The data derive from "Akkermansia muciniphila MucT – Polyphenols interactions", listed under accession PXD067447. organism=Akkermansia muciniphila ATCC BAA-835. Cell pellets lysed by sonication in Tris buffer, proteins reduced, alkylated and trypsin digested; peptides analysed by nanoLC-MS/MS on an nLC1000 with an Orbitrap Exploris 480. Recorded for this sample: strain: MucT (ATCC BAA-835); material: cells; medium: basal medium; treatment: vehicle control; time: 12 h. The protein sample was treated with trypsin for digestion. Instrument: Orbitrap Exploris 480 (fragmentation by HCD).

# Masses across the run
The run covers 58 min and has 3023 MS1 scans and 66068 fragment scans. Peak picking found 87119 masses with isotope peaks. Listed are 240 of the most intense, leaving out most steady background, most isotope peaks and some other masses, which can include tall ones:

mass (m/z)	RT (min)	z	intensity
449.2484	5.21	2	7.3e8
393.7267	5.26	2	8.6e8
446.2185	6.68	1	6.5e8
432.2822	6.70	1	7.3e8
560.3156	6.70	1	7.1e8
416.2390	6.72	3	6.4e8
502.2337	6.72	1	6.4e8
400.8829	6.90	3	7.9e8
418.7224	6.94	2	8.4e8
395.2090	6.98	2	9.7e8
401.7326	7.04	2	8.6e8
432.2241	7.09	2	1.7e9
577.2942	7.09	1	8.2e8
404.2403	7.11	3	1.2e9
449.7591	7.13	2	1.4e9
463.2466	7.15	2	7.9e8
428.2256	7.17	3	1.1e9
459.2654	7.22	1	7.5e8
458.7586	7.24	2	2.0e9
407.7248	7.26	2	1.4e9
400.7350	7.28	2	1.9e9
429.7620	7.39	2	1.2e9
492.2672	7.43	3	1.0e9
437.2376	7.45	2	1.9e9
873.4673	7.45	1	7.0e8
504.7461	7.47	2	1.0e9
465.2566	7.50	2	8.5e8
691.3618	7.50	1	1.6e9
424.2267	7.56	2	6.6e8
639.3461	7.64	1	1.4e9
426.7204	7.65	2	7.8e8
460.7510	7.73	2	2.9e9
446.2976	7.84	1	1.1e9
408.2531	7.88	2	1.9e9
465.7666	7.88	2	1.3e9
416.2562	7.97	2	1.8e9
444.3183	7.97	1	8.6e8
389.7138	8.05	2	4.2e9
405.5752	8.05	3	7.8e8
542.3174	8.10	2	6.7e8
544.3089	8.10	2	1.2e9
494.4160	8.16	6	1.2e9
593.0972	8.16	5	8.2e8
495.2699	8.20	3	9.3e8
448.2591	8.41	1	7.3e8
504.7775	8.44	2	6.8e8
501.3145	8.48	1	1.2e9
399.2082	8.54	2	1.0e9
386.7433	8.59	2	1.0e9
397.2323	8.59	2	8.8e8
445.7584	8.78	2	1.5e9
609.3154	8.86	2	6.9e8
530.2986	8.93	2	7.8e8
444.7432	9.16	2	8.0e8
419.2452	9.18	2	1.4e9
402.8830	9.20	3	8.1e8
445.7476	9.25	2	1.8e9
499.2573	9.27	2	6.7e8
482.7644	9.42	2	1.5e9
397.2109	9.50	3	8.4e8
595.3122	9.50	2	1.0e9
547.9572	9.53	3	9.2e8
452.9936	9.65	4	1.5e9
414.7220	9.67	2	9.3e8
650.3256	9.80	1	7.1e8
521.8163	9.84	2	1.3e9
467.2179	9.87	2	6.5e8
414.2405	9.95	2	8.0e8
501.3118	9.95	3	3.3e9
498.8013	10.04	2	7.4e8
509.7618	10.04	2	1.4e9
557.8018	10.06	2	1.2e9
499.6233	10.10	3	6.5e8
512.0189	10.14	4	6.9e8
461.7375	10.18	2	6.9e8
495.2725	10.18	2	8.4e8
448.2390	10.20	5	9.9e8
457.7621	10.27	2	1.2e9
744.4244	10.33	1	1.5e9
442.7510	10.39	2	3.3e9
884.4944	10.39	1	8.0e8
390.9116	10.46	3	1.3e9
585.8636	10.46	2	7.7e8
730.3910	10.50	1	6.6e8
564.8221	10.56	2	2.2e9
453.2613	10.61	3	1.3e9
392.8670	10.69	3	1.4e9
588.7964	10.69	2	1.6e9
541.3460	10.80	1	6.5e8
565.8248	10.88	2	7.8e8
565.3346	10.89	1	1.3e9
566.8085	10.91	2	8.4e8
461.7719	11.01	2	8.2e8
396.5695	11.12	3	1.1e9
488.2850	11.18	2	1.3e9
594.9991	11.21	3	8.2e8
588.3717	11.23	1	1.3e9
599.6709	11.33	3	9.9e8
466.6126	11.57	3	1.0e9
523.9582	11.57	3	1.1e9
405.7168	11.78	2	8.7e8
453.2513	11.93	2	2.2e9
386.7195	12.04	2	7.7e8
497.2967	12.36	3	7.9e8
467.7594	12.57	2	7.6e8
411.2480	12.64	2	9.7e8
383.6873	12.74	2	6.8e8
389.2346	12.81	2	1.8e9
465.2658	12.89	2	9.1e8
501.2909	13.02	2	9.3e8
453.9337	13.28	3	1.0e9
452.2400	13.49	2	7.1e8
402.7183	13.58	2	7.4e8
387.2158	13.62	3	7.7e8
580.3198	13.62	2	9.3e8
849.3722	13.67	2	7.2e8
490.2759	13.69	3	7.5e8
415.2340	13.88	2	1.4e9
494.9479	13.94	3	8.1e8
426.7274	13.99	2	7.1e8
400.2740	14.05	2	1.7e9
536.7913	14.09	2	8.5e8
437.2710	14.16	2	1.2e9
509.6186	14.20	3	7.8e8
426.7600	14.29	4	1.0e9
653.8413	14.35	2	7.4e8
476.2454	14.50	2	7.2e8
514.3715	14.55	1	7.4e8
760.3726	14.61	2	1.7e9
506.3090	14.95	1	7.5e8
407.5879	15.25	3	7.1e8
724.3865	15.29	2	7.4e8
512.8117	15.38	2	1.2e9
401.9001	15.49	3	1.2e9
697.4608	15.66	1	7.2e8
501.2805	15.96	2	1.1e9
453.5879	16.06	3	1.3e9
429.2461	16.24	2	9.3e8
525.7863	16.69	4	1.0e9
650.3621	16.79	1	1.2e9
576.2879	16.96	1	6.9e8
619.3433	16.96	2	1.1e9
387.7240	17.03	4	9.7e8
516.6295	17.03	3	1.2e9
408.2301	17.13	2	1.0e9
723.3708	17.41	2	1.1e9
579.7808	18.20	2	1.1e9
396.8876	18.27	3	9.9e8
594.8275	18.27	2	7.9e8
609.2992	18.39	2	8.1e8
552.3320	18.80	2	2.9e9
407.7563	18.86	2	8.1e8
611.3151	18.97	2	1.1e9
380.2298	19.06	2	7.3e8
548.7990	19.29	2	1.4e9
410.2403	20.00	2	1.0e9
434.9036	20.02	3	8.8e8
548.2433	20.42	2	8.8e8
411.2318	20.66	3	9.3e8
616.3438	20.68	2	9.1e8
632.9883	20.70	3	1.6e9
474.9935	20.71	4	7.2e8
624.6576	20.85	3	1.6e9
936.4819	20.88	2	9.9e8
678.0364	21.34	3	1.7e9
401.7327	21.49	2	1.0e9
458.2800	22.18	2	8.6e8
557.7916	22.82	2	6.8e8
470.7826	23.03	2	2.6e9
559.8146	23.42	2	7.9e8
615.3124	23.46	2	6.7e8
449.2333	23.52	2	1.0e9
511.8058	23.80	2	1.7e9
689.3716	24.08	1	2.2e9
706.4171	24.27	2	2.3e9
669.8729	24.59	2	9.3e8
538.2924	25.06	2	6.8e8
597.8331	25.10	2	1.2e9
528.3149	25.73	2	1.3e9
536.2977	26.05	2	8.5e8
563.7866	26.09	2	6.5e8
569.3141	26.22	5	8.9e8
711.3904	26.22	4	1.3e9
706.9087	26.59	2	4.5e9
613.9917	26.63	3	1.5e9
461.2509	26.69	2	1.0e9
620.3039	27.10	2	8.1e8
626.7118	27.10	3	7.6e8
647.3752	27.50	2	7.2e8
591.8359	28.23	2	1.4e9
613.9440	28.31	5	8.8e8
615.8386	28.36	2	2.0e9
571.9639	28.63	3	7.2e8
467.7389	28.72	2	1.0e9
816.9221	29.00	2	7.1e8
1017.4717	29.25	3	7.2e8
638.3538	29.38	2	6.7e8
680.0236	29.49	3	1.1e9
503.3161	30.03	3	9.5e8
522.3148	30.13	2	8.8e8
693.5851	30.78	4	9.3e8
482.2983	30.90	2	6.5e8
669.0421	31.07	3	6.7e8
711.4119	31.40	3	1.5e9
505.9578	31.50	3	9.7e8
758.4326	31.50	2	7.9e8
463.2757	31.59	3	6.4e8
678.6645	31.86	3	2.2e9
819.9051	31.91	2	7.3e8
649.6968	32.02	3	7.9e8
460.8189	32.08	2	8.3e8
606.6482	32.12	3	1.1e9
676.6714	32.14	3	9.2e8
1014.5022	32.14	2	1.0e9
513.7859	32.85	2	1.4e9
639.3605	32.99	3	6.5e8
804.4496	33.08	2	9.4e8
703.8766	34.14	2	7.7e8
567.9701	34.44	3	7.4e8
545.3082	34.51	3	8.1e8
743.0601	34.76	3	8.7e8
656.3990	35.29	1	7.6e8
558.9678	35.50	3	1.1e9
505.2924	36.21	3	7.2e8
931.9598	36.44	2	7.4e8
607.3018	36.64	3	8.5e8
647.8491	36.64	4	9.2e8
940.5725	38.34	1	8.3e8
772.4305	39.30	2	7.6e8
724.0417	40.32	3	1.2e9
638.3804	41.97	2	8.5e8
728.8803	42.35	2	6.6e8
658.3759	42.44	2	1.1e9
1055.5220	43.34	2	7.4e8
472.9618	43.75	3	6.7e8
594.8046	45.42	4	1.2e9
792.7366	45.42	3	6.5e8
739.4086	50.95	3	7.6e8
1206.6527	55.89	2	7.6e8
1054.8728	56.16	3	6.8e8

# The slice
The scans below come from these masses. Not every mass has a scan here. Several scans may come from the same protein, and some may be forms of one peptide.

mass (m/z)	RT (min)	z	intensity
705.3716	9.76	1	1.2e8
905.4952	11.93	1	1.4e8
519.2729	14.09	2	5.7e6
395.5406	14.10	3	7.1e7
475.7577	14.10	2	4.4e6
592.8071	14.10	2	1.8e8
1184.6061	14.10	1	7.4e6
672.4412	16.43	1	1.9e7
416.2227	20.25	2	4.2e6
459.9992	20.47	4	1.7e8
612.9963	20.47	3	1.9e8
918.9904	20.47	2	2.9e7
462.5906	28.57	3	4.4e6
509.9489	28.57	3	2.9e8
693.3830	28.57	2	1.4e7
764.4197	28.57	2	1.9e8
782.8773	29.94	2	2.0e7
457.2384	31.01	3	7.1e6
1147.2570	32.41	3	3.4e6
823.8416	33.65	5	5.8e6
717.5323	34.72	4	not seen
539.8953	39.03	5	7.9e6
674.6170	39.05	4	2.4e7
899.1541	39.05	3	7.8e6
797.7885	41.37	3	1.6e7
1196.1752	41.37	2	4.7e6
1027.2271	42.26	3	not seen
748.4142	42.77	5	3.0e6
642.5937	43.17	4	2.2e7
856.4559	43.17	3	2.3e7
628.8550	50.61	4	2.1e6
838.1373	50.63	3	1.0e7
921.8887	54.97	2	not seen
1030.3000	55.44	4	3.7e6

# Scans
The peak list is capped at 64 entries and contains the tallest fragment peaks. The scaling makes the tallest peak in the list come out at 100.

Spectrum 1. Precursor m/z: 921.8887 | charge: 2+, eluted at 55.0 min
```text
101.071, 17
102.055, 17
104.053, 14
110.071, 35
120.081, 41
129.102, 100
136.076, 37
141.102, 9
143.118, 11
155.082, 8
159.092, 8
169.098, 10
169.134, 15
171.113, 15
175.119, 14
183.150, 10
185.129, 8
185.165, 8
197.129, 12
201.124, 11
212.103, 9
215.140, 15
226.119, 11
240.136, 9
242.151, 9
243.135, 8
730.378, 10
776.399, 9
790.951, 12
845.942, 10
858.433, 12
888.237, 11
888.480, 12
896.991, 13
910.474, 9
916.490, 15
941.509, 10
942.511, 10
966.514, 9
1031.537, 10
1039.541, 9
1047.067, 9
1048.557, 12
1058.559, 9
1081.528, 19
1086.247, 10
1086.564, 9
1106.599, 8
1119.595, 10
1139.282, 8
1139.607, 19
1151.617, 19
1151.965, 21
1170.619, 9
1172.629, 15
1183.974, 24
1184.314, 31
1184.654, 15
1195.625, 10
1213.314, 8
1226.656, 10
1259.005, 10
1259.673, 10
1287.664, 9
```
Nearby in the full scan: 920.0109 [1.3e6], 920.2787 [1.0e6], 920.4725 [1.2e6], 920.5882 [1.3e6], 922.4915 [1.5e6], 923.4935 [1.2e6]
Sequences that fit: unidentified

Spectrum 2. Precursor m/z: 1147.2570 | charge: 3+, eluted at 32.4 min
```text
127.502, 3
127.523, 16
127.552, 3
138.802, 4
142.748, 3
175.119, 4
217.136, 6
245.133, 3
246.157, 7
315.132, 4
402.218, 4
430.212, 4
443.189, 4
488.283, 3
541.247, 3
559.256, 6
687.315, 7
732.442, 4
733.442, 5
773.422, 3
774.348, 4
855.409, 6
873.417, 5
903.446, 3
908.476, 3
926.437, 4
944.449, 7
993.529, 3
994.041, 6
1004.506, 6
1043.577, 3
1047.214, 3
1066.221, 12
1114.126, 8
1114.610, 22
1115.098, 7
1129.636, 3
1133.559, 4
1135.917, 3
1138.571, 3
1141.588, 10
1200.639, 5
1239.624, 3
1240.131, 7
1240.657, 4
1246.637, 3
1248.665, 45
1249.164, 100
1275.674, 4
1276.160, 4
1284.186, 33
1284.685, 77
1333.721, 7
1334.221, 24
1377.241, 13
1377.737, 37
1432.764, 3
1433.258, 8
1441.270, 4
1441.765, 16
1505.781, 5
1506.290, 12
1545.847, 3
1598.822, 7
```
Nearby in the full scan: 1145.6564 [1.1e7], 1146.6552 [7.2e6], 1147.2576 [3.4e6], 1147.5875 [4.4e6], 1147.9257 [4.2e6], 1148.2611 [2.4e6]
Sequences that fit:
* MLGGAEQSVAPGDAAVAVRDGKILETGSAAELEAR, probability 0.99
From: Amidohydrolase (Amuc_1688, B2UM62)
Fragment matches: 175.119: y1 | 217.136: a2 | 245.133: b2 | 246.157: y2 | 315.132: internal GGAE | 402.218: a5 | 430.212: b5 | 488.283: y4 | 541.247: b6-H2O | 559.256: b6 | 687.315: b7 | 774.348: b8 | 855.409: b9-H2O | 873.417: b9 | 903.446: y9 | 908.476: y17^2 | 926.437: b10-H2O | 944.449: b10 | 993.529: y19^2 | 1004.506: y10 | 1114.126: y22^2 | 1133.559: y11 | 1141.588: p-NH3^3 | 1240.131: y25-NH3^2 | 1246.637: y12 | 1248.665: y25^2 | 1249.164: y25^2 iso1 | 1275.674: y26-NH3^2 | 1284.186: y26^2 | 1284.685: y26^2 iso1 | 1333.721: y27^2 | 1377.241: y28^2 | 1377.737: y28^2 iso1 | 1432.764: y29-NH3^2 | 1433.258: y29-NH3^2 iso1 | 1441.270: y29^2 | 1505.781: y30^2 | 1506.290: y30^2 iso1

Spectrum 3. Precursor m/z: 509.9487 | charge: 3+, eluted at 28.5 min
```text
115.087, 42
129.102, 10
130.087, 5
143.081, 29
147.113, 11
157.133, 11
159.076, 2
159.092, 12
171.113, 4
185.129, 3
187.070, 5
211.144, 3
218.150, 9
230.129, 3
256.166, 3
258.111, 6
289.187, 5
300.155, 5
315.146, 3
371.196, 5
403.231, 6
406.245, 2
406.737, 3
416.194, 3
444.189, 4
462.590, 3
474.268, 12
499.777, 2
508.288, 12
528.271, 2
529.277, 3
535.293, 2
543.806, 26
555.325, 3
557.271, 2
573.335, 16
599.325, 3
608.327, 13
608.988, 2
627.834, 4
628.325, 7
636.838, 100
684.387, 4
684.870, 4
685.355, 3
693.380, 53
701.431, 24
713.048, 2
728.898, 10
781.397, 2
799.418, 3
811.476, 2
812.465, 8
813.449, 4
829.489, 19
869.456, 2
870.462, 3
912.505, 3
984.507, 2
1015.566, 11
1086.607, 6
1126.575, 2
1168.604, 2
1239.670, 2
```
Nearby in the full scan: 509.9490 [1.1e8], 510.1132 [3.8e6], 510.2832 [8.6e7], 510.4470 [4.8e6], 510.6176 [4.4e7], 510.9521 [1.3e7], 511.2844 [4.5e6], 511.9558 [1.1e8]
Sequences that fit:
* AALGEAWQKVANAAK, probability 0.99
From: Uncharacterized protein (Amuc_0513, B2UNY1)
Fragment matches: 115.087: a2 | 129.102: y1-H2O | 130.087: y1-NH3 | 143.081: b2 | 147.113: y1 | 157.133: internal AL-CO | 159.076: internal GE-CO | 159.092: imm W | 171.113: internal LG | 185.129: internal AL | 187.070: internal GE | 218.150: y2 | 256.166: b3 | 258.111: internal GEA | 289.187: y3 | 300.155: internal LGE | 315.146: internal WQ | 403.231: y4 | 406.737: y8-NH3^2 | 444.189: internal GEAW | 462.590: y13^3 | 474.268: y5 | 499.777: y9-NH3^2 | 508.288: y9^2 | 535.293: y10-NH3^2 | 543.806: y10^2 | 573.335: y6 | 599.325: y11-H2O^2 | 608.327: y11^2 | 627.834: y12-H2O^2 | 628.325: y12-NH3^2 | 636.838: y12^2 | 684.870: y13-NH3^2 | 693.380: y13^2 | 701.431: y7 | 728.898: y14^2 | 812.465: y8-NH3 | 829.489: y8 | 1015.566: y9 | 1086.607: y10

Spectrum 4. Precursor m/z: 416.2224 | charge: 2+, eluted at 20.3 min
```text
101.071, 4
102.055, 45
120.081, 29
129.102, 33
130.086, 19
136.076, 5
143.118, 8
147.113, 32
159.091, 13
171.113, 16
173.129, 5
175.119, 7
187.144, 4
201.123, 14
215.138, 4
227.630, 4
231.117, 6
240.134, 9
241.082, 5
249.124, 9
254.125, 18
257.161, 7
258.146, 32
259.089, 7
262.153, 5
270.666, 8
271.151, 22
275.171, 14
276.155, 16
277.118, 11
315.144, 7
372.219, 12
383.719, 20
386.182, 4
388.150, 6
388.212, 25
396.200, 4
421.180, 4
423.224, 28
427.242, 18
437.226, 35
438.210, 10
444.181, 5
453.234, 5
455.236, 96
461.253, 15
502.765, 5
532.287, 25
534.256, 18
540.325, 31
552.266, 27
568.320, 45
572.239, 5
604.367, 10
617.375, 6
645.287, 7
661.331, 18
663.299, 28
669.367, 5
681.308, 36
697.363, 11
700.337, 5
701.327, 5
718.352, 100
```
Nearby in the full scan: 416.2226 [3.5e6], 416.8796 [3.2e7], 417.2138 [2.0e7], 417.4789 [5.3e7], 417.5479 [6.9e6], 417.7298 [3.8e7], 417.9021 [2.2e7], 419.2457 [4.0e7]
Sequences that fit:
* LGEAWQK, probability 0.99
From: Uncharacterized protein (Amuc_0513, B2UNY1)
Fragment matches: 101.071: imm Q | 102.055: imm E | 129.102: y1-H2O | 130.086: y1-NH3 | 143.118: a2 | 147.113: y1 | 159.091: imm W | 171.113: b2 | 257.161: y2-H2O | 258.146: y2-NH3 | 275.171: y2 | 386.182: internal AWQ | 461.253: y3 | 532.287: y4 | 661.331: y5 | 700.337: y6-H2O | 701.327: y6-NH3 | 718.352: y6

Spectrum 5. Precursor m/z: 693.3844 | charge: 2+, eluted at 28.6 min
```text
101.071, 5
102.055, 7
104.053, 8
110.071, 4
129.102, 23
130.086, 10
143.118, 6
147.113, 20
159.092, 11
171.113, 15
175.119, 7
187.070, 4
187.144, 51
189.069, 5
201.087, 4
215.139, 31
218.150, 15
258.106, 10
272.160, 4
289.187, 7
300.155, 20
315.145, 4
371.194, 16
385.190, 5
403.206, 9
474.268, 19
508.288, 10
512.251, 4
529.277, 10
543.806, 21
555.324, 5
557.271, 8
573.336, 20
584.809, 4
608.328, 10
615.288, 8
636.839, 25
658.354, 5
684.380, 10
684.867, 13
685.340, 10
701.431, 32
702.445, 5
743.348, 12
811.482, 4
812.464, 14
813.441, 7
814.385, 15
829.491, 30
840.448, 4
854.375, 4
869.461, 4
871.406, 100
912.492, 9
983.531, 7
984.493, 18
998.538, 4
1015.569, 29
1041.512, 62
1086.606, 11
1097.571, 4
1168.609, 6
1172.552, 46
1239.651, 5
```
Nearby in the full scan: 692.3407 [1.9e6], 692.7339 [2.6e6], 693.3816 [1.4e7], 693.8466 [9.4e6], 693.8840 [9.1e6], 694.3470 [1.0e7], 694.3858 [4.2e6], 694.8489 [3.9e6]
Compared with scan 3, the neutral mass is about 142.07 Da lighter. The two peak together, so the shorter may have broken off the longer in the ion source. The peaks in common include scan 3's y7, y8, y9, y9^2, y10, y10^2, y11^2 and y12^2.
Sequences that fit:
* LGEAWQKVANAAK, probability 0.99
From: Uncharacterized protein (Amuc_0513, B2UNY1)
Fragment matches: 101.071: imm Q | 102.055: imm E | 129.102: y1-H2O | 130.086: y1-NH3 | 143.118: a2 | 147.113: y1 | 159.092: imm W | 171.113: b2 | 187.070: internal GE | 201.087: internal EA | 218.150: y2 | 272.160: a3 | 289.187: y3 | 300.155: b3 | 315.145: internal WQ | 371.194: b4 | 474.268: y5 | 508.288: y9^2 | 529.277: a5 | 543.806: y10^2 | 557.271: b5 | 573.336: y6 | 584.809: b11^2 | 608.328: y11^2 | 636.839: y12^2 | 684.380: p-H2O^2 | 684.867: p-NH3^2 | 701.431: y7 | 812.464: y8-NH3 | 829.491: y8 | 912.492: b8 | 983.531: b9 | 998.538: y9-NH3 | 1015.569: y9 | 1086.606: y10 | 1097.571: b10 | 1168.609: b11 | 1239.651: b12

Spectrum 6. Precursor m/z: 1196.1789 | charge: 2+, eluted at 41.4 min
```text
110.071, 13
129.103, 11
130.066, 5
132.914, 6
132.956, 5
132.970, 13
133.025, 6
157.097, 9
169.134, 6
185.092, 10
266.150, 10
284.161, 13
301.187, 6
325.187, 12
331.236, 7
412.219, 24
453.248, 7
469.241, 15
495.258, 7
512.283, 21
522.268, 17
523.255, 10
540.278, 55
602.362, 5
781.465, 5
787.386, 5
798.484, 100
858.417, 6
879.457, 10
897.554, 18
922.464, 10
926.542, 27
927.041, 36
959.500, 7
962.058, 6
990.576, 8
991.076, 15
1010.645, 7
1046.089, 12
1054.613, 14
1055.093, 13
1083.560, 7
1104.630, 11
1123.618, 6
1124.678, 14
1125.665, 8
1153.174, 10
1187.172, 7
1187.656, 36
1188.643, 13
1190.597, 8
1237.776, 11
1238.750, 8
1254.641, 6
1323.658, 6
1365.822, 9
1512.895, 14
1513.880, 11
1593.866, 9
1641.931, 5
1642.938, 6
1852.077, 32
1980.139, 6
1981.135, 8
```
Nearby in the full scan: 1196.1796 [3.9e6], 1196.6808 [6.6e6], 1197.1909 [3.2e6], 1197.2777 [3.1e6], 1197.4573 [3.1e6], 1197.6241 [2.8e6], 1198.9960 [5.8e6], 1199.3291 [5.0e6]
Sequences that fit:
* SPVQGAPLEFQLNLVPVRDALK, probability 0.99
From: Uncharacterized protein (Amuc_0513, B2UNY1)
Fragment matches: 129.103: y1-H2O | 157.097: a2 | 185.092: b2 | 266.150: b3-H2O | 284.161: b3 | 325.187: internal PVQ | 331.236: y3 | 412.219: b4 | 453.248: internal PVQGA | 469.241: b5 | 512.283: a6 | 522.268: b6-H2O | 523.255: b6-NH3 | 540.278: b6 | 602.362: y5 | 781.465: y7-NH3 | 798.484: y7 | 879.457: b9 | 897.554: y8 | 926.542: y16^2 | 927.041: y16^2 iso1 | 962.058: y17^2 | 990.576: y18^2 | 991.076: y18^2 iso1 | 1010.645: y9 | 1046.089: y19-NH3^2 | 1124.678: y10 | 1187.172: p-H2O^2 | 1187.656: p-NH3^2 | 1237.776: y11 | 1365.822: y12 | 1512.895: y13 | 1593.866: b15 | 1641.931: y14 | 1642.938: y14 iso1 | 1852.077: y16 | 1980.139: y18 | 1981.135: y18 iso1

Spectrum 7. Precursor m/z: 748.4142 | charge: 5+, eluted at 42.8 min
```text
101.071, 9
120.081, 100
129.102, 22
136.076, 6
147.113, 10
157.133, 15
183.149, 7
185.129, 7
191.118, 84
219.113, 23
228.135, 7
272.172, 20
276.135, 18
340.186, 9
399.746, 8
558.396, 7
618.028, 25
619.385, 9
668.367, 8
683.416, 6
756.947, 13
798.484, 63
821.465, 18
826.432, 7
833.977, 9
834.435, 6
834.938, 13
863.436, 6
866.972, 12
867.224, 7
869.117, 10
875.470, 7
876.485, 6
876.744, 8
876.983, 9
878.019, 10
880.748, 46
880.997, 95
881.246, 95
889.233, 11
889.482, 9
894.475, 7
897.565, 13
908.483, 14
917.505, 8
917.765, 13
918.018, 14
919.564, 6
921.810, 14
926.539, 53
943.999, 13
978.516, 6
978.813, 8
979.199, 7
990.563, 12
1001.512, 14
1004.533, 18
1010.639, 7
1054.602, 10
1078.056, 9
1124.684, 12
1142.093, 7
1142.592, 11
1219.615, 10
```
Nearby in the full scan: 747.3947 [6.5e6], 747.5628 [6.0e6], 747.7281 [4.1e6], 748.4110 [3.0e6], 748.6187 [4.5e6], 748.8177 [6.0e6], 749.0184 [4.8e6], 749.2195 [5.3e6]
Against scan 6, the neutral mass is about 1346.69 Da heavier. The peaks in common include scan 6's y7, y9, y10, y16^2 and y18^2.
Sequences that fit:
* AFGMEVLRESVKSPVQGAPLEFQLNLVPVRDALK, probability 0.99
From: Uncharacterized protein (Amuc_0513, B2UNY1)
Fragment matches: 101.071: imm Q | 120.081: imm F | 129.102: y1-H2O | 147.113: y1 | 157.133: internal AL-CO | 185.129: internal AL | 191.118: a2 | 219.113: b2 | 228.135: internal VQ | 276.135: b3 | 340.186: internal PLE | 399.746: y7^2 | 618.028: y16^3 | 619.385: y11^2 | 683.416: y12^2 | 756.947: y13^2 | 798.484: y7 | 821.465: y14^2 | 834.435: b23^3 | 878.019: y15^2 | 908.483: b17^2 | 918.018: y16-NH3^2 | 926.539: y16^2 | 943.999: b18^2 | 990.563: y18^2 | 1010.639: y9 | 1054.602: y19^2 | 1124.684: y10 | 1219.615: b11

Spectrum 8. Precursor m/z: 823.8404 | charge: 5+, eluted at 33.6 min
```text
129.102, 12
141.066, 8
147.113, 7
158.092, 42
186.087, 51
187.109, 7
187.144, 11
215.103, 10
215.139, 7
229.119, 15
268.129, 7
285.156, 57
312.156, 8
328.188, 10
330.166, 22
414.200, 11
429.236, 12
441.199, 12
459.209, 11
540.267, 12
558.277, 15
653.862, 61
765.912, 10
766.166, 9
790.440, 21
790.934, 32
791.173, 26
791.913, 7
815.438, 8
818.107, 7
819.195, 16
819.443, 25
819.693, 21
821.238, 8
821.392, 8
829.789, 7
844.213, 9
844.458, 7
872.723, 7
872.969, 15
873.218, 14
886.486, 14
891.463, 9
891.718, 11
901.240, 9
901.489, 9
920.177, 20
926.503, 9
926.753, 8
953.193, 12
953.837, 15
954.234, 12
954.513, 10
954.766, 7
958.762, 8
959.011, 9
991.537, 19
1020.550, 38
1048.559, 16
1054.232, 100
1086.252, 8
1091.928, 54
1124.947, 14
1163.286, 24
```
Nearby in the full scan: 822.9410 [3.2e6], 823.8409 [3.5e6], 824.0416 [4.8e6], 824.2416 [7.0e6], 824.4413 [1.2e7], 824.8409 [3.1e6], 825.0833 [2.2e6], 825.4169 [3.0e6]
Sequences that fit:
* NAVETLDVITSDVTGIHATGRKAADGRDVYHIHIISAAK, probability 0.90
From: Uncharacterized protein (Amuc_0513, B2UNY1)
Fragment matches: 129.102: y1-H2O | 147.113: y1 | 158.092: a2 | 186.087: b2 | 187.109: internal DV-CO | 187.144: internal TL-CO | 215.103: internal DV | 215.139: internal TL | 229.119: internal VE | 268.129: b3-NH3 | 285.156: b3 | 312.156: internal VET-H2O | 328.188: internal LDV | 330.166: internal VET | 414.200: b4 | 429.236: internal TLDV | 459.209: internal ETLD | 790.440: y14^2 | 829.789: y23^3 | 886.486: y25^3 | 920.177: y26^3 | 953.193: y27^3 | 991.537: y28^3 | 1020.550: y29^3 | 1054.232: y30^3 | 1091.928: y31^3 | 1124.947: y32^3 | 1163.286: y33^3

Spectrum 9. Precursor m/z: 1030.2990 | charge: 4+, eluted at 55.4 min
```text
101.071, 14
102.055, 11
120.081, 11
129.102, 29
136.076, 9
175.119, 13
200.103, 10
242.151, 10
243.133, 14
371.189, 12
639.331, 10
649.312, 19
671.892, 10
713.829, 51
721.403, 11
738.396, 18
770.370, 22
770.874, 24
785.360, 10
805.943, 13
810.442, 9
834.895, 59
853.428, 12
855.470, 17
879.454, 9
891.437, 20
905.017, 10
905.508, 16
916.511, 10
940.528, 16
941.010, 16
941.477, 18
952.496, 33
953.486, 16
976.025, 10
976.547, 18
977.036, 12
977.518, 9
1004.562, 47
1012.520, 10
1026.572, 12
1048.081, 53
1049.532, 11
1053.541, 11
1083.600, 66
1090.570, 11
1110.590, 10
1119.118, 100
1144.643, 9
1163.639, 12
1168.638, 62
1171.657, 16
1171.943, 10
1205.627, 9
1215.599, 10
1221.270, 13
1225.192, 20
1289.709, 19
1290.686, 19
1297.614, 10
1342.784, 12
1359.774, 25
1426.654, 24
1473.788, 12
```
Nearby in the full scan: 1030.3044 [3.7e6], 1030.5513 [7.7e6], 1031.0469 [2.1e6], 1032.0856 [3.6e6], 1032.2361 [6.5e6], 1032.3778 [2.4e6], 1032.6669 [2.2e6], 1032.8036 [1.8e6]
Sequences that fit:
* SVLAHMVDVTDEELELVAASGAAVVHNPVSNLKLASGFAR picked at isotope +1, probability 0.75
* AVLAHM(ox)VDVTDEELELVAASGAAVVHNPVSNLKLASGFAR picked at isotope +1, probability 0.25
Different peptides fit this precursor.
From: Amidohydrolase (Amuc_1688, B2UM62), if the peptide is right
Fragment matches for the first candidate: 102.055: imm E | 120.081: imm F | 175.119: y1 | 200.103: internal GAA | 242.151: internal VAA | 243.133: internal EL | 639.331: b6 | 649.312: b12^2 | 713.829: b13^2 | 721.403: y7 | 738.396: b7 | 770.370: b14^2 | 770.874: b14^2 iso1 | 805.943: y15^2 | 834.895: b15^2 | 853.428: b8 | 855.470: y16^2 | 891.437: b16^2 | 905.017: y17^2 | 940.528: y18^2 | 952.496: b9 | 1004.562: y20^2 | 1048.081: y21^2 | 1053.541: b10 | 1083.600: y22^2 | 1110.590: y23-NH3^2 | 1119.118: y23^2 | 1163.639: y11 | 1168.638: y24^2 | 1225.192: y25^2 | 1289.709: y26^2 | 1297.614: b12 | 1359.774: y13 | 1426.654: b13

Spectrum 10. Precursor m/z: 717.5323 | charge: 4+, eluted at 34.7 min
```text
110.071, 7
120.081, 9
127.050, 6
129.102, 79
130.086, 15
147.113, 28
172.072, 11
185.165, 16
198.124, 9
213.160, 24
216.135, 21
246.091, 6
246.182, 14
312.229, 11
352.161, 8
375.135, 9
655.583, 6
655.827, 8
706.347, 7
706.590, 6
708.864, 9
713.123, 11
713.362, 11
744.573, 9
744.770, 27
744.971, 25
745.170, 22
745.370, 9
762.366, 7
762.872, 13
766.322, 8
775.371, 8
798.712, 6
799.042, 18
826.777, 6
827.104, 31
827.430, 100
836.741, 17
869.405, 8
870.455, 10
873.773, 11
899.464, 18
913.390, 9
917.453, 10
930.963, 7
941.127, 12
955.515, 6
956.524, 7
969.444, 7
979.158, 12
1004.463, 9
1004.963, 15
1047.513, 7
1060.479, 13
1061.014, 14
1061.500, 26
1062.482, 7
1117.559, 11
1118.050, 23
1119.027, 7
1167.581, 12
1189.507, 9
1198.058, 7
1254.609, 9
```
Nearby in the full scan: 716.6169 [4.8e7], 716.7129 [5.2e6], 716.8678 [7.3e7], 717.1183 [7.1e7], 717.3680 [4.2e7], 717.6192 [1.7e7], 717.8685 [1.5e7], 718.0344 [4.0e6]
Sequences that fit: none found

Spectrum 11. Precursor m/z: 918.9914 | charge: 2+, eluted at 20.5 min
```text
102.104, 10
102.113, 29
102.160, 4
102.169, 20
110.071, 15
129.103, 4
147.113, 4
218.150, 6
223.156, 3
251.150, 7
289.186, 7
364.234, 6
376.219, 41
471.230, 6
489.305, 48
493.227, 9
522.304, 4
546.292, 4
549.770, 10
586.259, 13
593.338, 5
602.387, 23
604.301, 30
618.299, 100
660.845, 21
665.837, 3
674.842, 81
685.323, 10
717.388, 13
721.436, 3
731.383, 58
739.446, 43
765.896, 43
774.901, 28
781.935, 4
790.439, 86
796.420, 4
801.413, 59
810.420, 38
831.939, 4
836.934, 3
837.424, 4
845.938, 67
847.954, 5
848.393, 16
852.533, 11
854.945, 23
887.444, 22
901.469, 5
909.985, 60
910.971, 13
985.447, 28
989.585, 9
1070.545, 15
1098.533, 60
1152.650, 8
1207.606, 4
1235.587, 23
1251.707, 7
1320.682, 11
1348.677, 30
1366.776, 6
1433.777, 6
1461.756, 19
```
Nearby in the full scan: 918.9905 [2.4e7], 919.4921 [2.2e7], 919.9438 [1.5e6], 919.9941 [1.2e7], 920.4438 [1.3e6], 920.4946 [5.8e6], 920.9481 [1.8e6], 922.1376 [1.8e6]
Sequences that fit:
* AADGRDVYHIHIISAAK, probability 0.99
From: Uncharacterized protein (Amuc_0513, B2UNY1)
Fragment matches: 110.071: imm H | 129.103: y1-H2O | 147.113: y1 | 218.150: y2 | 223.156: internal HI-CO | 251.150: internal HI | 289.186: y3 | 364.234: internal IHI | 376.219: y4 | 471.230: b5 | 489.305: y5 | 493.227: b9^2 | 549.770: b10^2 | 586.259: b6 | 602.387: y6 | 618.299: b11^2 | 665.837: b12-H2O^2 | 674.842: b12^2 | 685.323: b7 | 721.436: y7-H2O | 731.383: b13^2 | 739.446: y7 | 765.896: b14-H2O^2 | 774.901: b14^2 | 790.439: y14^2 | 801.413: b15-H2O^2 | 810.420: b15^2 | 836.934: b16-H2O^2 | 837.424: b16-NH3^2 | 845.938: b16^2 | 847.954: y15^2 | 848.393: b8 | 852.533: y8 | 909.985: p-H2O^2 | 985.447: b9 | 989.585: y9 | 1098.533: b10 | 1152.650: y10 | 1235.587: b11 | 1251.707: y11 | 1320.682: a12 | 1348.677: b12 | 1461.756: b13

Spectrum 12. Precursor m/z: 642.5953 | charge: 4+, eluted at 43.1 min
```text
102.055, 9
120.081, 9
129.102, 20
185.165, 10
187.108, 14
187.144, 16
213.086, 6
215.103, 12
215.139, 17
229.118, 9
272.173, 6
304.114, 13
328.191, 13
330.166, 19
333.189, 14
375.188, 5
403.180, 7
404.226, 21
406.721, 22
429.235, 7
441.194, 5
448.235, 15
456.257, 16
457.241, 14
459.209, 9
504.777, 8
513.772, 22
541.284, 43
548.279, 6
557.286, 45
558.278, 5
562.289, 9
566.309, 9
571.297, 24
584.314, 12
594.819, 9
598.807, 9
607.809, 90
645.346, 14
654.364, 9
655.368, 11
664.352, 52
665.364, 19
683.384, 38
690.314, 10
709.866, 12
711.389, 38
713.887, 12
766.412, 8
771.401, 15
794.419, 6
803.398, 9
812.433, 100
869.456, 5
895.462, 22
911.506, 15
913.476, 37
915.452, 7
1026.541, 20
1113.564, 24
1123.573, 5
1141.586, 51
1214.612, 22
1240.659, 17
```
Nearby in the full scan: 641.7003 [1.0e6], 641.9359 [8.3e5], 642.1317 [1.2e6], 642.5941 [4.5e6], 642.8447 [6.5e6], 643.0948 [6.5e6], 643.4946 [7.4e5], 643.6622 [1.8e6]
Sequences that fit:
* ELRNAVETLDVITSDVTGIHATGR, probability 0.99
From: Uncharacterized protein (Amuc_0513, B2UNY1)
Fragment matches: 102.055: a1 | 187.108: internal DV-CO | 215.103: internal DV | 215.139: a2 | 229.118: internal VE | 304.114: internal TSD | 330.166: internal VET | 333.189: y3 | 403.180: internal TSDV | 404.226: y4 | 406.721: b7^2 | 429.235: internal TLDV | 448.235: b8-H2O^2 | 456.257: y9^2 | 457.241: b8^2 | 459.209: internal ETLD | 504.777: b9-H2O^2 | 513.772: y10^2 | 541.284: y5 | 548.279: y11-H2O^2 | 557.286: y11^2 | 562.289: b10-H2O^2 | 566.309: b5-H2O | 571.297: b10^2 | 584.314: b5 | 598.807: y12-H2O^2 | 607.809: y12^2 | 654.364: y6 | 664.352: y13^2 | 683.384: b6 | 711.389: y7 | 713.887: y14^2 | 794.419: b7-H2O | 812.433: b7 | 869.456: b16-H2O^2 | 895.462: b8-H2O | 911.506: y9 | 913.476: b8 | 1113.564: y11 | 1123.573: b10-H2O | 1141.586: b10 | 1214.612: y12 | 1240.659: b11

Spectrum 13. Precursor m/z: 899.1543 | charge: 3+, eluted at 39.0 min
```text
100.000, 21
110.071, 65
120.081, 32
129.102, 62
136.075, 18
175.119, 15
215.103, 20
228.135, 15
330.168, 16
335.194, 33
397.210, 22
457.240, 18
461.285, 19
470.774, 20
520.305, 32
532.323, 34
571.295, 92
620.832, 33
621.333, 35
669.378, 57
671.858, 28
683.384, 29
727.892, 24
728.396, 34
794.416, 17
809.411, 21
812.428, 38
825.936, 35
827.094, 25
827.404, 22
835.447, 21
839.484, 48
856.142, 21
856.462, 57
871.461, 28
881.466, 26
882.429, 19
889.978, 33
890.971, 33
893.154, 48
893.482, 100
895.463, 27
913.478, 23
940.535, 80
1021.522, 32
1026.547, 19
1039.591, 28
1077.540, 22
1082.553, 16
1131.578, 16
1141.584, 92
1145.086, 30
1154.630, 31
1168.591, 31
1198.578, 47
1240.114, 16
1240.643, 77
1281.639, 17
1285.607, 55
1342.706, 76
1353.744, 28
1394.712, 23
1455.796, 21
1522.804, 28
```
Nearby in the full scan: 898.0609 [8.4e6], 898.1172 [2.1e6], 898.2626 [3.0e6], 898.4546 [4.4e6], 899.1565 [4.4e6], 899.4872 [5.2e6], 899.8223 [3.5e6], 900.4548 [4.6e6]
Relative to scan 12, this peptide measures about 128.09 Da heavier. Shared peaks include scan 12's b6, b7, b8, b8^2, b10, b10^2 and b11. Shifted by that mass: that scan's y3 to 461.285 (y4 here), y4 to 532.323 (y5 here), y5 to 669.378 (y6 here), y7 to 839.484 (y8 here), y9 to 1039.591 (y10 here).
Sequences that fit:
* ELRNAVETLDVITSDVTGIHATGRK, probability 0.99
From: Uncharacterized protein (Amuc_0513, B2UNY1)
Fragment matches: 110.071: imm H | 129.102: y1-H2O | 215.103: internal DV | 330.168: internal VET | 335.194: y6^2 | 457.240: b8^2 | 461.285: y4 | 470.774: y9^2 | 520.305: y10^2 | 532.323: y5 | 571.295: b10^2 | 620.832: b11^2 | 621.333: y12^2 | 669.378: y6 | 671.858: y13^2 | 683.384: b6 | 727.892: b13^2 | 728.396: y14^2 | 794.416: b7-H2O | 812.428: b7 | 835.447: y16^2 | 839.484: y8 | 856.142: y24^3 | 893.154: p-H2O^3 | 893.482: p-NH3^3 | 895.463: b8-H2O | 913.478: b8 | 940.535: y9 | 1026.547: b9 | 1039.591: y10 | 1082.553: b20^2 | 1141.584: b10 | 1154.630: y11 | 1168.591: b22^2 | 1240.643: b11 | 1342.706: y13 | 1353.744: b12 | 1455.796: y14

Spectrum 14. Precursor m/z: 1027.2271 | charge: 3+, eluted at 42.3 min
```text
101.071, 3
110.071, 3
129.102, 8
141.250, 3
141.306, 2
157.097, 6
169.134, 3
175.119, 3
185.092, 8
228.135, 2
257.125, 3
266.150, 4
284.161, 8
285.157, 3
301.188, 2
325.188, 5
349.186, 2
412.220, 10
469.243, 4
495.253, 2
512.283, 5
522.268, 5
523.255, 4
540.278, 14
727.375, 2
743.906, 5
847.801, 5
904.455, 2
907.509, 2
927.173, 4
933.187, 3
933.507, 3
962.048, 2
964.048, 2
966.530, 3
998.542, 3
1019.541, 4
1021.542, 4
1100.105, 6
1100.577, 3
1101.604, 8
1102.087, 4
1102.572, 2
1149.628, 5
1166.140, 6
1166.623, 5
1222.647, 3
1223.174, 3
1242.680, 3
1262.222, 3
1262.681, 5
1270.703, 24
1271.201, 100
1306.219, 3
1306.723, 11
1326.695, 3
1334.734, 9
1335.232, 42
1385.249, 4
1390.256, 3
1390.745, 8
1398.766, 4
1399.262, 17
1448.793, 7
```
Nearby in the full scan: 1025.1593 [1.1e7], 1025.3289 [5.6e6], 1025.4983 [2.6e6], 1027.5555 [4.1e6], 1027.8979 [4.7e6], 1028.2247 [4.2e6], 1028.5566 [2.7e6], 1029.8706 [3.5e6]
Relative to scan 6, the neutral mass is about 688.32 Da heavier. Recurring here: that scan's b2, b3, b4, b5 and b6. Shifted by that mass, divided by the ion's charge: scan 6's y3 to 1019.541 (y10 here), y16^2 to 1270.703 (y23^2 here), y17^2 to 1306.219 (y24^2 here), y18^2 to 1334.734 (y25^2 here).
Sequences that fit:
* SPVQGAPLEFQLNLVPVRDALKSAAESSR, probability 0.90
From: Uncharacterized protein (Amuc_0513, B2UNY1)
Fragment matches: 101.071: imm Q | 157.097: a2 | 175.119: y1 | 185.092: b2 | 257.125: internal QGA | 266.150: b3-H2O | 284.161: b3 | 285.157: internal VQG | 325.188: internal PVQ | 349.186: y3 | 412.220: b4 | 469.243: b5 | 512.283: a6 | 522.268: b6-H2O | 523.255: b6-NH3 | 540.278: b6 | 743.906: y14^2 | 1019.541: y10 | 1021.542: p-NH3^3 | 1270.703: y23^2 | 1306.219: y24^2 | 1334.734: y25^2 | 1390.256: y26-NH3^2 | 1398.766: y26^2

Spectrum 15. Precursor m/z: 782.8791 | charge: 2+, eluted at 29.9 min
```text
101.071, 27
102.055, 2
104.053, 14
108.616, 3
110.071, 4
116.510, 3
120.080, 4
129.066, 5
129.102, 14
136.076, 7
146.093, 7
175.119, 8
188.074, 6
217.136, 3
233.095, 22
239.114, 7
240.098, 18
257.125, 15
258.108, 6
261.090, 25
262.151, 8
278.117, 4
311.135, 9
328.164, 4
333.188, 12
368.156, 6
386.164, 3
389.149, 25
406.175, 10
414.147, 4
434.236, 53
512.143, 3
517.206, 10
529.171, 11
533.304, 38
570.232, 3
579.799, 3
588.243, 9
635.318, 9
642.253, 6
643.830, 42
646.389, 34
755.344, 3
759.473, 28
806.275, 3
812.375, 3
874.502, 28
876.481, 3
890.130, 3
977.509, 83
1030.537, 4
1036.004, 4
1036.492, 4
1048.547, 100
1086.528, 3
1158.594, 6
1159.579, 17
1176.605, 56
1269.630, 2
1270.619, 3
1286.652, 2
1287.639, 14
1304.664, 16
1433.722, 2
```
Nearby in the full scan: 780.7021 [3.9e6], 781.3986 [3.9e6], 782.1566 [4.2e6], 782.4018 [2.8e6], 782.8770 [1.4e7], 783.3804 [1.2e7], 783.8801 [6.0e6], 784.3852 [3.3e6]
Sequences that fit:
* MEQQACDLLVTASR, probability 0.99
From: Amidohydrolase (Amuc_1688, B2UM62)
Fragment matches: 101.071: imm Q | 102.055: imm E | 104.053: imm M | 175.119: y1 | 233.095: a2 | 240.098: internal EQ-H2O | 257.125: internal QQ | 258.108: internal EQ | 261.090: b2 | 262.151: y2 | 328.164: internal QQA | 333.188: y3 | 368.156: internal EQQ-H2O | 386.164: internal EQQ | 389.149: b3 | 434.236: y4 | 517.206: b4 | 533.304: y5 | 570.232: b5-H2O | 579.799: y11-H2O^2 | 588.243: b5 | 643.830: y12-H2O^2 | 646.389: y6 | 759.473: y7 | 806.275: b7 | 874.502: y8 | 977.509: y9 | 1030.537: y10-H2O | 1048.547: y10 | 1158.594: y11-H2O | 1159.579: y11-NH3 | 1176.605: y11 | 1286.652: y12-H2O | 1287.639: y12-NH3 | 1304.664: y12

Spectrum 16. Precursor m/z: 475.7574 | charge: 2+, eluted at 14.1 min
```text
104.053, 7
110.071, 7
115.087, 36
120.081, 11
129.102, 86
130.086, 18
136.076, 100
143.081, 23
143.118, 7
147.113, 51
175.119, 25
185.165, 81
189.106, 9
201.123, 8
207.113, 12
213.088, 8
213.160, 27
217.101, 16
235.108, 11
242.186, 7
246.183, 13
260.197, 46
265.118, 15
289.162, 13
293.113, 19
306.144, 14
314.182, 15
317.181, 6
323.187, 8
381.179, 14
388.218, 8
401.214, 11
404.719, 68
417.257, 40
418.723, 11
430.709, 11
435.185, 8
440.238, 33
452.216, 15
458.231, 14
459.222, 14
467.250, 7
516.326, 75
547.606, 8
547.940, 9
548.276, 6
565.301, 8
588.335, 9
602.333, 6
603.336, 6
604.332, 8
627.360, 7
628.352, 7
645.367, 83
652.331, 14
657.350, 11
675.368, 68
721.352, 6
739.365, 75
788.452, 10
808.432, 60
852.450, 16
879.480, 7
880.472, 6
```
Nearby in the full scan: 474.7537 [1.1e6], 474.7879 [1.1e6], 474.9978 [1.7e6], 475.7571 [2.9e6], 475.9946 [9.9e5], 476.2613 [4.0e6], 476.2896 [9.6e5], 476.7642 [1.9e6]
Sequences that fit:
* AAYEVKNR, probability 0.99
From: Uncharacterized protein (Amuc_0513, B2UNY1)
Fragment matches: 115.087: a2 | 136.076: imm Y | 143.081: b2 | 175.119: y1 | 207.113: internal AY-CO | 235.108: internal AY | 265.118: internal YE-CO | 289.162: y2 | 293.113: internal YE | 306.144: b3 | 314.182: y5-H2O^2 | 323.187: y5^2 | 404.719: y6^2 | 417.257: y3 | 435.185: b4 | 440.238: y7^2 | 516.326: y4 | 627.360: y5-H2O | 645.367: y5 | 808.432: y6

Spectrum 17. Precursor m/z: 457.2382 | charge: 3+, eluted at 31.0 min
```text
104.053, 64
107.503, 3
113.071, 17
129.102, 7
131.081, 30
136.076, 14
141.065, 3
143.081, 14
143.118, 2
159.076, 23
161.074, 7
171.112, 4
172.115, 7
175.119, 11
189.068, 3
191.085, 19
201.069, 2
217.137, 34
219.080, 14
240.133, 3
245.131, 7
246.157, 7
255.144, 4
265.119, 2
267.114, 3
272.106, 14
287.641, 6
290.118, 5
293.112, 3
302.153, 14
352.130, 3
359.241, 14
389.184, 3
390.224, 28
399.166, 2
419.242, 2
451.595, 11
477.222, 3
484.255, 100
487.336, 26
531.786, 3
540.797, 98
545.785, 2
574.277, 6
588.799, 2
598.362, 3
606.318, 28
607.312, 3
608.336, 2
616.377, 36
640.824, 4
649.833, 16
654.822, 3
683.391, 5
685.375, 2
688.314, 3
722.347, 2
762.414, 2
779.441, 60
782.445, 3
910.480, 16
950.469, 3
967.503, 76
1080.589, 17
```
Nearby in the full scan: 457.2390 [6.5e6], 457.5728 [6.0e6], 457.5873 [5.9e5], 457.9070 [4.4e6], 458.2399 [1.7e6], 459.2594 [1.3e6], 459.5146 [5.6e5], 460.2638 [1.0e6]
Sequences that fit:
* ASMLGMYEKLAR, probability 0.99
From: Uncharacterized protein (Amuc_0513, B2UNY1)
Fragment matches: 104.053: imm M | 131.081: a2 | 136.076: imm Y | 141.065: b2-H2O | 143.118: internal LG-CO | 159.076: b2 | 161.074: internal GM-CO | 171.112: internal LG | 175.119: y1 | 189.068: internal GM | 191.085: internal SM-CO | 201.069: internal SM-H2O | 217.137: internal ML-CO | 219.080: internal SM | 245.131: internal ML | 246.157: y2 | 265.119: internal YE-CO | 272.106: b3-H2O | 290.118: b3 | 293.112: internal YE | 302.153: internal MLG | 352.130: internal GMY | 359.241: y3 | 389.184: internal SMLG | 390.224: y6^2 | 484.255: y8^2 | 487.336: y4 | 531.786: y9-H2O^2 | 540.797: y9^2 | 598.362: y5-H2O | 606.318: y10^2 | 616.377: y5 | 640.824: y11-H2O^2 | 649.833: y11^2 | 762.414: y6-NH3 | 779.441: y6 | 910.480: y7 | 950.469: y8-NH3 | 967.503: y8 | 1080.589: y9

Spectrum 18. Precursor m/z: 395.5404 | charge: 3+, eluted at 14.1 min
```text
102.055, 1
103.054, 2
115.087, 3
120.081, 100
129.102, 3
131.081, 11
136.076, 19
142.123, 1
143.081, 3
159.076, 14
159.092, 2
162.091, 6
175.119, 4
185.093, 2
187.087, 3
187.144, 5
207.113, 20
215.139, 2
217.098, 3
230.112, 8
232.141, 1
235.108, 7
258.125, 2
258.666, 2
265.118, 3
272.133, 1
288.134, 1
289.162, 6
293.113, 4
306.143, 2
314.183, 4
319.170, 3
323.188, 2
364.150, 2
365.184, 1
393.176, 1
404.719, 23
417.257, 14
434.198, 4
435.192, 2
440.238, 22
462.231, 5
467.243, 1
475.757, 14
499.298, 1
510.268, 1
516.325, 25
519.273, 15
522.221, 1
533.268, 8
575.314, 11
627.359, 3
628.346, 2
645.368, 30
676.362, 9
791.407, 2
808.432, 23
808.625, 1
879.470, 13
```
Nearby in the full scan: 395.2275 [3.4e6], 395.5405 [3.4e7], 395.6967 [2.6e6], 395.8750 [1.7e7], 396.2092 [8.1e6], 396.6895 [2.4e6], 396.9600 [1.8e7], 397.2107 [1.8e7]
Relative to scan 16, this peptide measures about 234.10 Da heavier. The two peak together, so the shorter may have broken off the longer in the ion source. The peaks in common include scan 16's y2, y3, y4, y5, y5^2, y6, y6^2 and y7^2.
Sequences that fit:
* FSAAYEVKNR, probability 0.99
From: Uncharacterized protein (Amuc_0513, B2UNY1)
Fragment matches: 102.055: imm E | 115.087: internal AA-CO | 120.081: imm F | 131.081: internal SA-CO | 136.076: imm Y | 143.081: internal AA | 159.076: internal SA | 175.119: y1 | 207.113: a2 | 217.098: b2-H2O | 230.112: internal SAA | 235.108: b2 | 258.666: y4^2 | 265.118: internal YE-CO | 272.133: y2-NH3 | 288.134: b3-H2O | 289.162: y2 | 293.113: internal YE | 306.143: b3 | 314.183: y5-H2O^2 | 323.188: y5^2 | 364.150: internal AYE | 393.176: internal SAAY | 404.719: y6^2 | 417.257: y3 | 440.238: y7^2 | 467.243: y8-NH3^2 | 475.757: y8^2 | 499.298: y4-NH3 | 510.268: y9-H2O^2 | 516.325: y4 | 519.273: y9^2 | 627.359: y5-H2O | 628.346: y5-NH3 | 645.368: y5 | 791.407: y6-NH3 | 808.432: y6 | 879.470: y7

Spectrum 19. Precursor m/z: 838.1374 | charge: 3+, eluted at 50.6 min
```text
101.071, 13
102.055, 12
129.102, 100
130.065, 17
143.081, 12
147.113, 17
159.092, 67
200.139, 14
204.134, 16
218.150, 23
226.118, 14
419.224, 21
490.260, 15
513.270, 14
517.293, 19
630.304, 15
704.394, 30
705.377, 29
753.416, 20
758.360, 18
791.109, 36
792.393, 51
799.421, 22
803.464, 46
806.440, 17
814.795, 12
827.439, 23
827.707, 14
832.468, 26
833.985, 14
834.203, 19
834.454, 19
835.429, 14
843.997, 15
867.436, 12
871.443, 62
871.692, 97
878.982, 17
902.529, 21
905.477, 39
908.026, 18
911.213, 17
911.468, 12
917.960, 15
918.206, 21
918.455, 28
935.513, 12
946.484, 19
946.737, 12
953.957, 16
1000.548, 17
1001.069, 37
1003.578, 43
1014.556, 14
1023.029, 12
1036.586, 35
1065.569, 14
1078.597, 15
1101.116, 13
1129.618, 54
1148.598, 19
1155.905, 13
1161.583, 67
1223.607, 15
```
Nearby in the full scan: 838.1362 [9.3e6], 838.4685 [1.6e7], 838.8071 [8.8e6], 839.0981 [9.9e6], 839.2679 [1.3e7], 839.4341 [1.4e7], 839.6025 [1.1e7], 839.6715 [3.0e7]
Sequences that fit:
* AALGEAWQKVANAAKTVVTLASQGK, probability 0.90
From: Uncharacterized protein (Amuc_0513, B2UNY1)
Fragment matches: 101.071: imm Q | 102.055: imm E | 129.102: y1-H2O | 143.081: b2 | 147.113: y1 | 159.092: imm W | 204.134: y2 | 419.224: y4 | 490.260: y5 | 513.270: b6 | 704.394: y7 | 803.464: y8 | 902.529: y9 | 1003.578: y10

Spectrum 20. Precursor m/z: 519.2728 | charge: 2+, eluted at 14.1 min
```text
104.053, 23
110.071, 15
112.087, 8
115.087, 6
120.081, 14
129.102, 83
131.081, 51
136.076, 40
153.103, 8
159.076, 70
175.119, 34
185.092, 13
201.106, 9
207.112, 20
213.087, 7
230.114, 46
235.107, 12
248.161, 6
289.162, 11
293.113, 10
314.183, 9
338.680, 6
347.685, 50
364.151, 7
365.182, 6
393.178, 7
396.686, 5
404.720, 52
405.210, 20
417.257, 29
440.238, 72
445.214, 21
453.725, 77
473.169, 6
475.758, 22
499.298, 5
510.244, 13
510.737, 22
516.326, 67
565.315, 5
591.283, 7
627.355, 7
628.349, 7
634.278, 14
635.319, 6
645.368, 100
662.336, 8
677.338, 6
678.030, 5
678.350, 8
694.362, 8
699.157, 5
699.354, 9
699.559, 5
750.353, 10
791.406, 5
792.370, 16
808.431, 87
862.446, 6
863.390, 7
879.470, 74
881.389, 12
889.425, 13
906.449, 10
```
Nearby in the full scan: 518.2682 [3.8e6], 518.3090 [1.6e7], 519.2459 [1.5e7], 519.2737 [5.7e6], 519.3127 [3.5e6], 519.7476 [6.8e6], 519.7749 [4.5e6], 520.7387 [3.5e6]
Compared with scan 16, this peptide measures about 87.03 Da heavier. The two peak together, so the shorter may have broken off the longer in the ion source. The peaks in common include scan 16's y1, y2, y3, y4, y5, y6, y6^2 and y7^2. Moved by the same mass: scan 16's b2 to 230.114 (b3 here), b3 to 393.178 (b4 here).
Sequences that fit:
* SAAYEVKNR, probability 0.99
From: Uncharacterized protein (Amuc_0513, B2UNY1)
Fragment matches: 112.087: imm R-NH3 | 131.081: a2 | 136.076: imm Y | 159.076: b2 | 175.119: y1 | 207.112: internal AY-CO | 230.114: b3 | 235.107: internal AY | 289.162: y2 | 293.113: internal YE | 314.183: y5-H2O^2 | 364.151: internal AYE | 365.182: a4 | 393.178: b4 | 404.720: y6^2 | 417.257: y3 | 440.238: y7^2 | 475.758: y8^2 | 499.298: y4-NH3 | 516.326: y4 | 627.355: y5-H2O | 645.368: y5 | 791.406: y6-NH3 | 808.431: y6 | 862.446: y7-NH3 | 879.470: y7

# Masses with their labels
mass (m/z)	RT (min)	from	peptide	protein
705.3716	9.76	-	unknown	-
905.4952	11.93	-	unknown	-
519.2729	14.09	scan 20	SAAYEVKNR	Uncharacterized protein (B2UNY1)
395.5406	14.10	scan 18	FSAAYEVKNR	Uncharacterized protein (B2UNY1)
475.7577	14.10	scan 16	AAYEVKNR	Uncharacterized protein (B2UNY1)
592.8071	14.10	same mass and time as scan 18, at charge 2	FSAAYEVKNR	Uncharacterized protein (B2UNY1)
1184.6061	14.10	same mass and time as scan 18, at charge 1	FSAAYEVKNR	Uncharacterized protein (B2UNY1)
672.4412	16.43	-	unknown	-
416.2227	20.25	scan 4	LGEAWQK	Uncharacterized protein (B2UNY1)
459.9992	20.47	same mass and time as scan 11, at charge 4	AADGRDVYHIHIISAAK	Uncharacterized protein (B2UNY1)
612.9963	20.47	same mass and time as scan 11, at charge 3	AADGRDVYHIHIISAAK	Uncharacterized protein (B2UNY1)
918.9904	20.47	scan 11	AADGRDVYHIHIISAAK	Uncharacterized protein (B2UNY1)
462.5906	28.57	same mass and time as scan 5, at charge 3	LGEAWQKVANAAK	Uncharacterized protein (B2UNY1)
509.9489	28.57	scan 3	AALGEAWQKVANAAK	Uncharacterized protein (B2UNY1)
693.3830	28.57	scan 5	LGEAWQKVANAAK	Uncharacterized protein (B2UNY1)
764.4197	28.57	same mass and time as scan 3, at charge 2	AALGEAWQKVANAAK	Uncharacterized protein (B2UNY1)
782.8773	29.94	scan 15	MEQQACDLLVTASR	Amidohydrolase (B2UM62)
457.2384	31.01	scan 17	ASMLGMYEKLAR	Uncharacterized protein (B2UNY1)
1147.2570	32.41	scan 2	MLGGAEQSVAPGDAAVAVRDGKILETGSAAELEAR	Amidohydrolase (B2UM62)
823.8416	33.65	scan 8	NAVETLDVITSDVTGIHATGRKAADGRDVYHIHIISAAK	Uncharacterized protein (B2UNY1)
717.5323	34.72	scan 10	unknown	-
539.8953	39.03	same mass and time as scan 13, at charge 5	ELRNAVETLDVITSDVTGIHATGRK	Uncharacterized protein (B2UNY1)
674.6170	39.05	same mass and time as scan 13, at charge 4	ELRNAVETLDVITSDVTGIHATGRK	Uncharacterized protein (B2UNY1)
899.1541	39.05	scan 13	ELRNAVETLDVITSDVTGIHATGRK	Uncharacterized protein (B2UNY1)
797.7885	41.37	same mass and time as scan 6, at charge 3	SPVQGAPLEFQLNLVPVRDALK	Uncharacterized protein (B2UNY1)
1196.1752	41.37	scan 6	SPVQGAPLEFQLNLVPVRDALK	Uncharacterized protein (B2UNY1)
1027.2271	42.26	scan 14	SPVQGAPLEFQLNLVPVRDALKSAAESSR	Uncharacterized protein (B2UNY1)
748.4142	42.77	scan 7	AFGMEVLRESVKSPVQGAPLEFQLNLVPVRDALK	Uncharacterized protein (B2UNY1)
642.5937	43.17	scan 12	ELRNAVETLDVITSDVTGIHATGR	Uncharacterized protein (B2UNY1)
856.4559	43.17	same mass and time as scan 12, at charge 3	ELRNAVETLDVITSDVTGIHATGR	Uncharacterized protein (B2UNY1)
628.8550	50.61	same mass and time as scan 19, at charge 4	AALGEAWQKVANAAKTVVTLASQGK	Uncharacterized protein (B2UNY1)
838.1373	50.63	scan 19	AALGEAWQKVANAAKTVVTLASQGK	Uncharacterized protein (B2UNY1)
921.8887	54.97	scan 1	unknown	-
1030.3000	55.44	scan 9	SVLAHMVDVTDEELELVAASGAAVVHNPVSNLKLASGFAR picked at isotope +1 (uncertain)	Amidohydrolase (B2UM62), if the peptide is right

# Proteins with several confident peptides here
- Scans 2 and 15: 2 peptides of Amidohydrolase (Amuc_1688, B2UM62). These scans cover residues 1-49 of its 440 residues. Scan 9 may belong here too.
- Scans 3, 4, 5, 6, 7, 8, 11, 12, 13, 14, 16, 17, 18, 19 and 20: 15 peptides of Uncharacterized protein (Amuc_0513, B2UNY1). These scans cover residues 416-427, 571-605 and 651-733 of its 733 residues.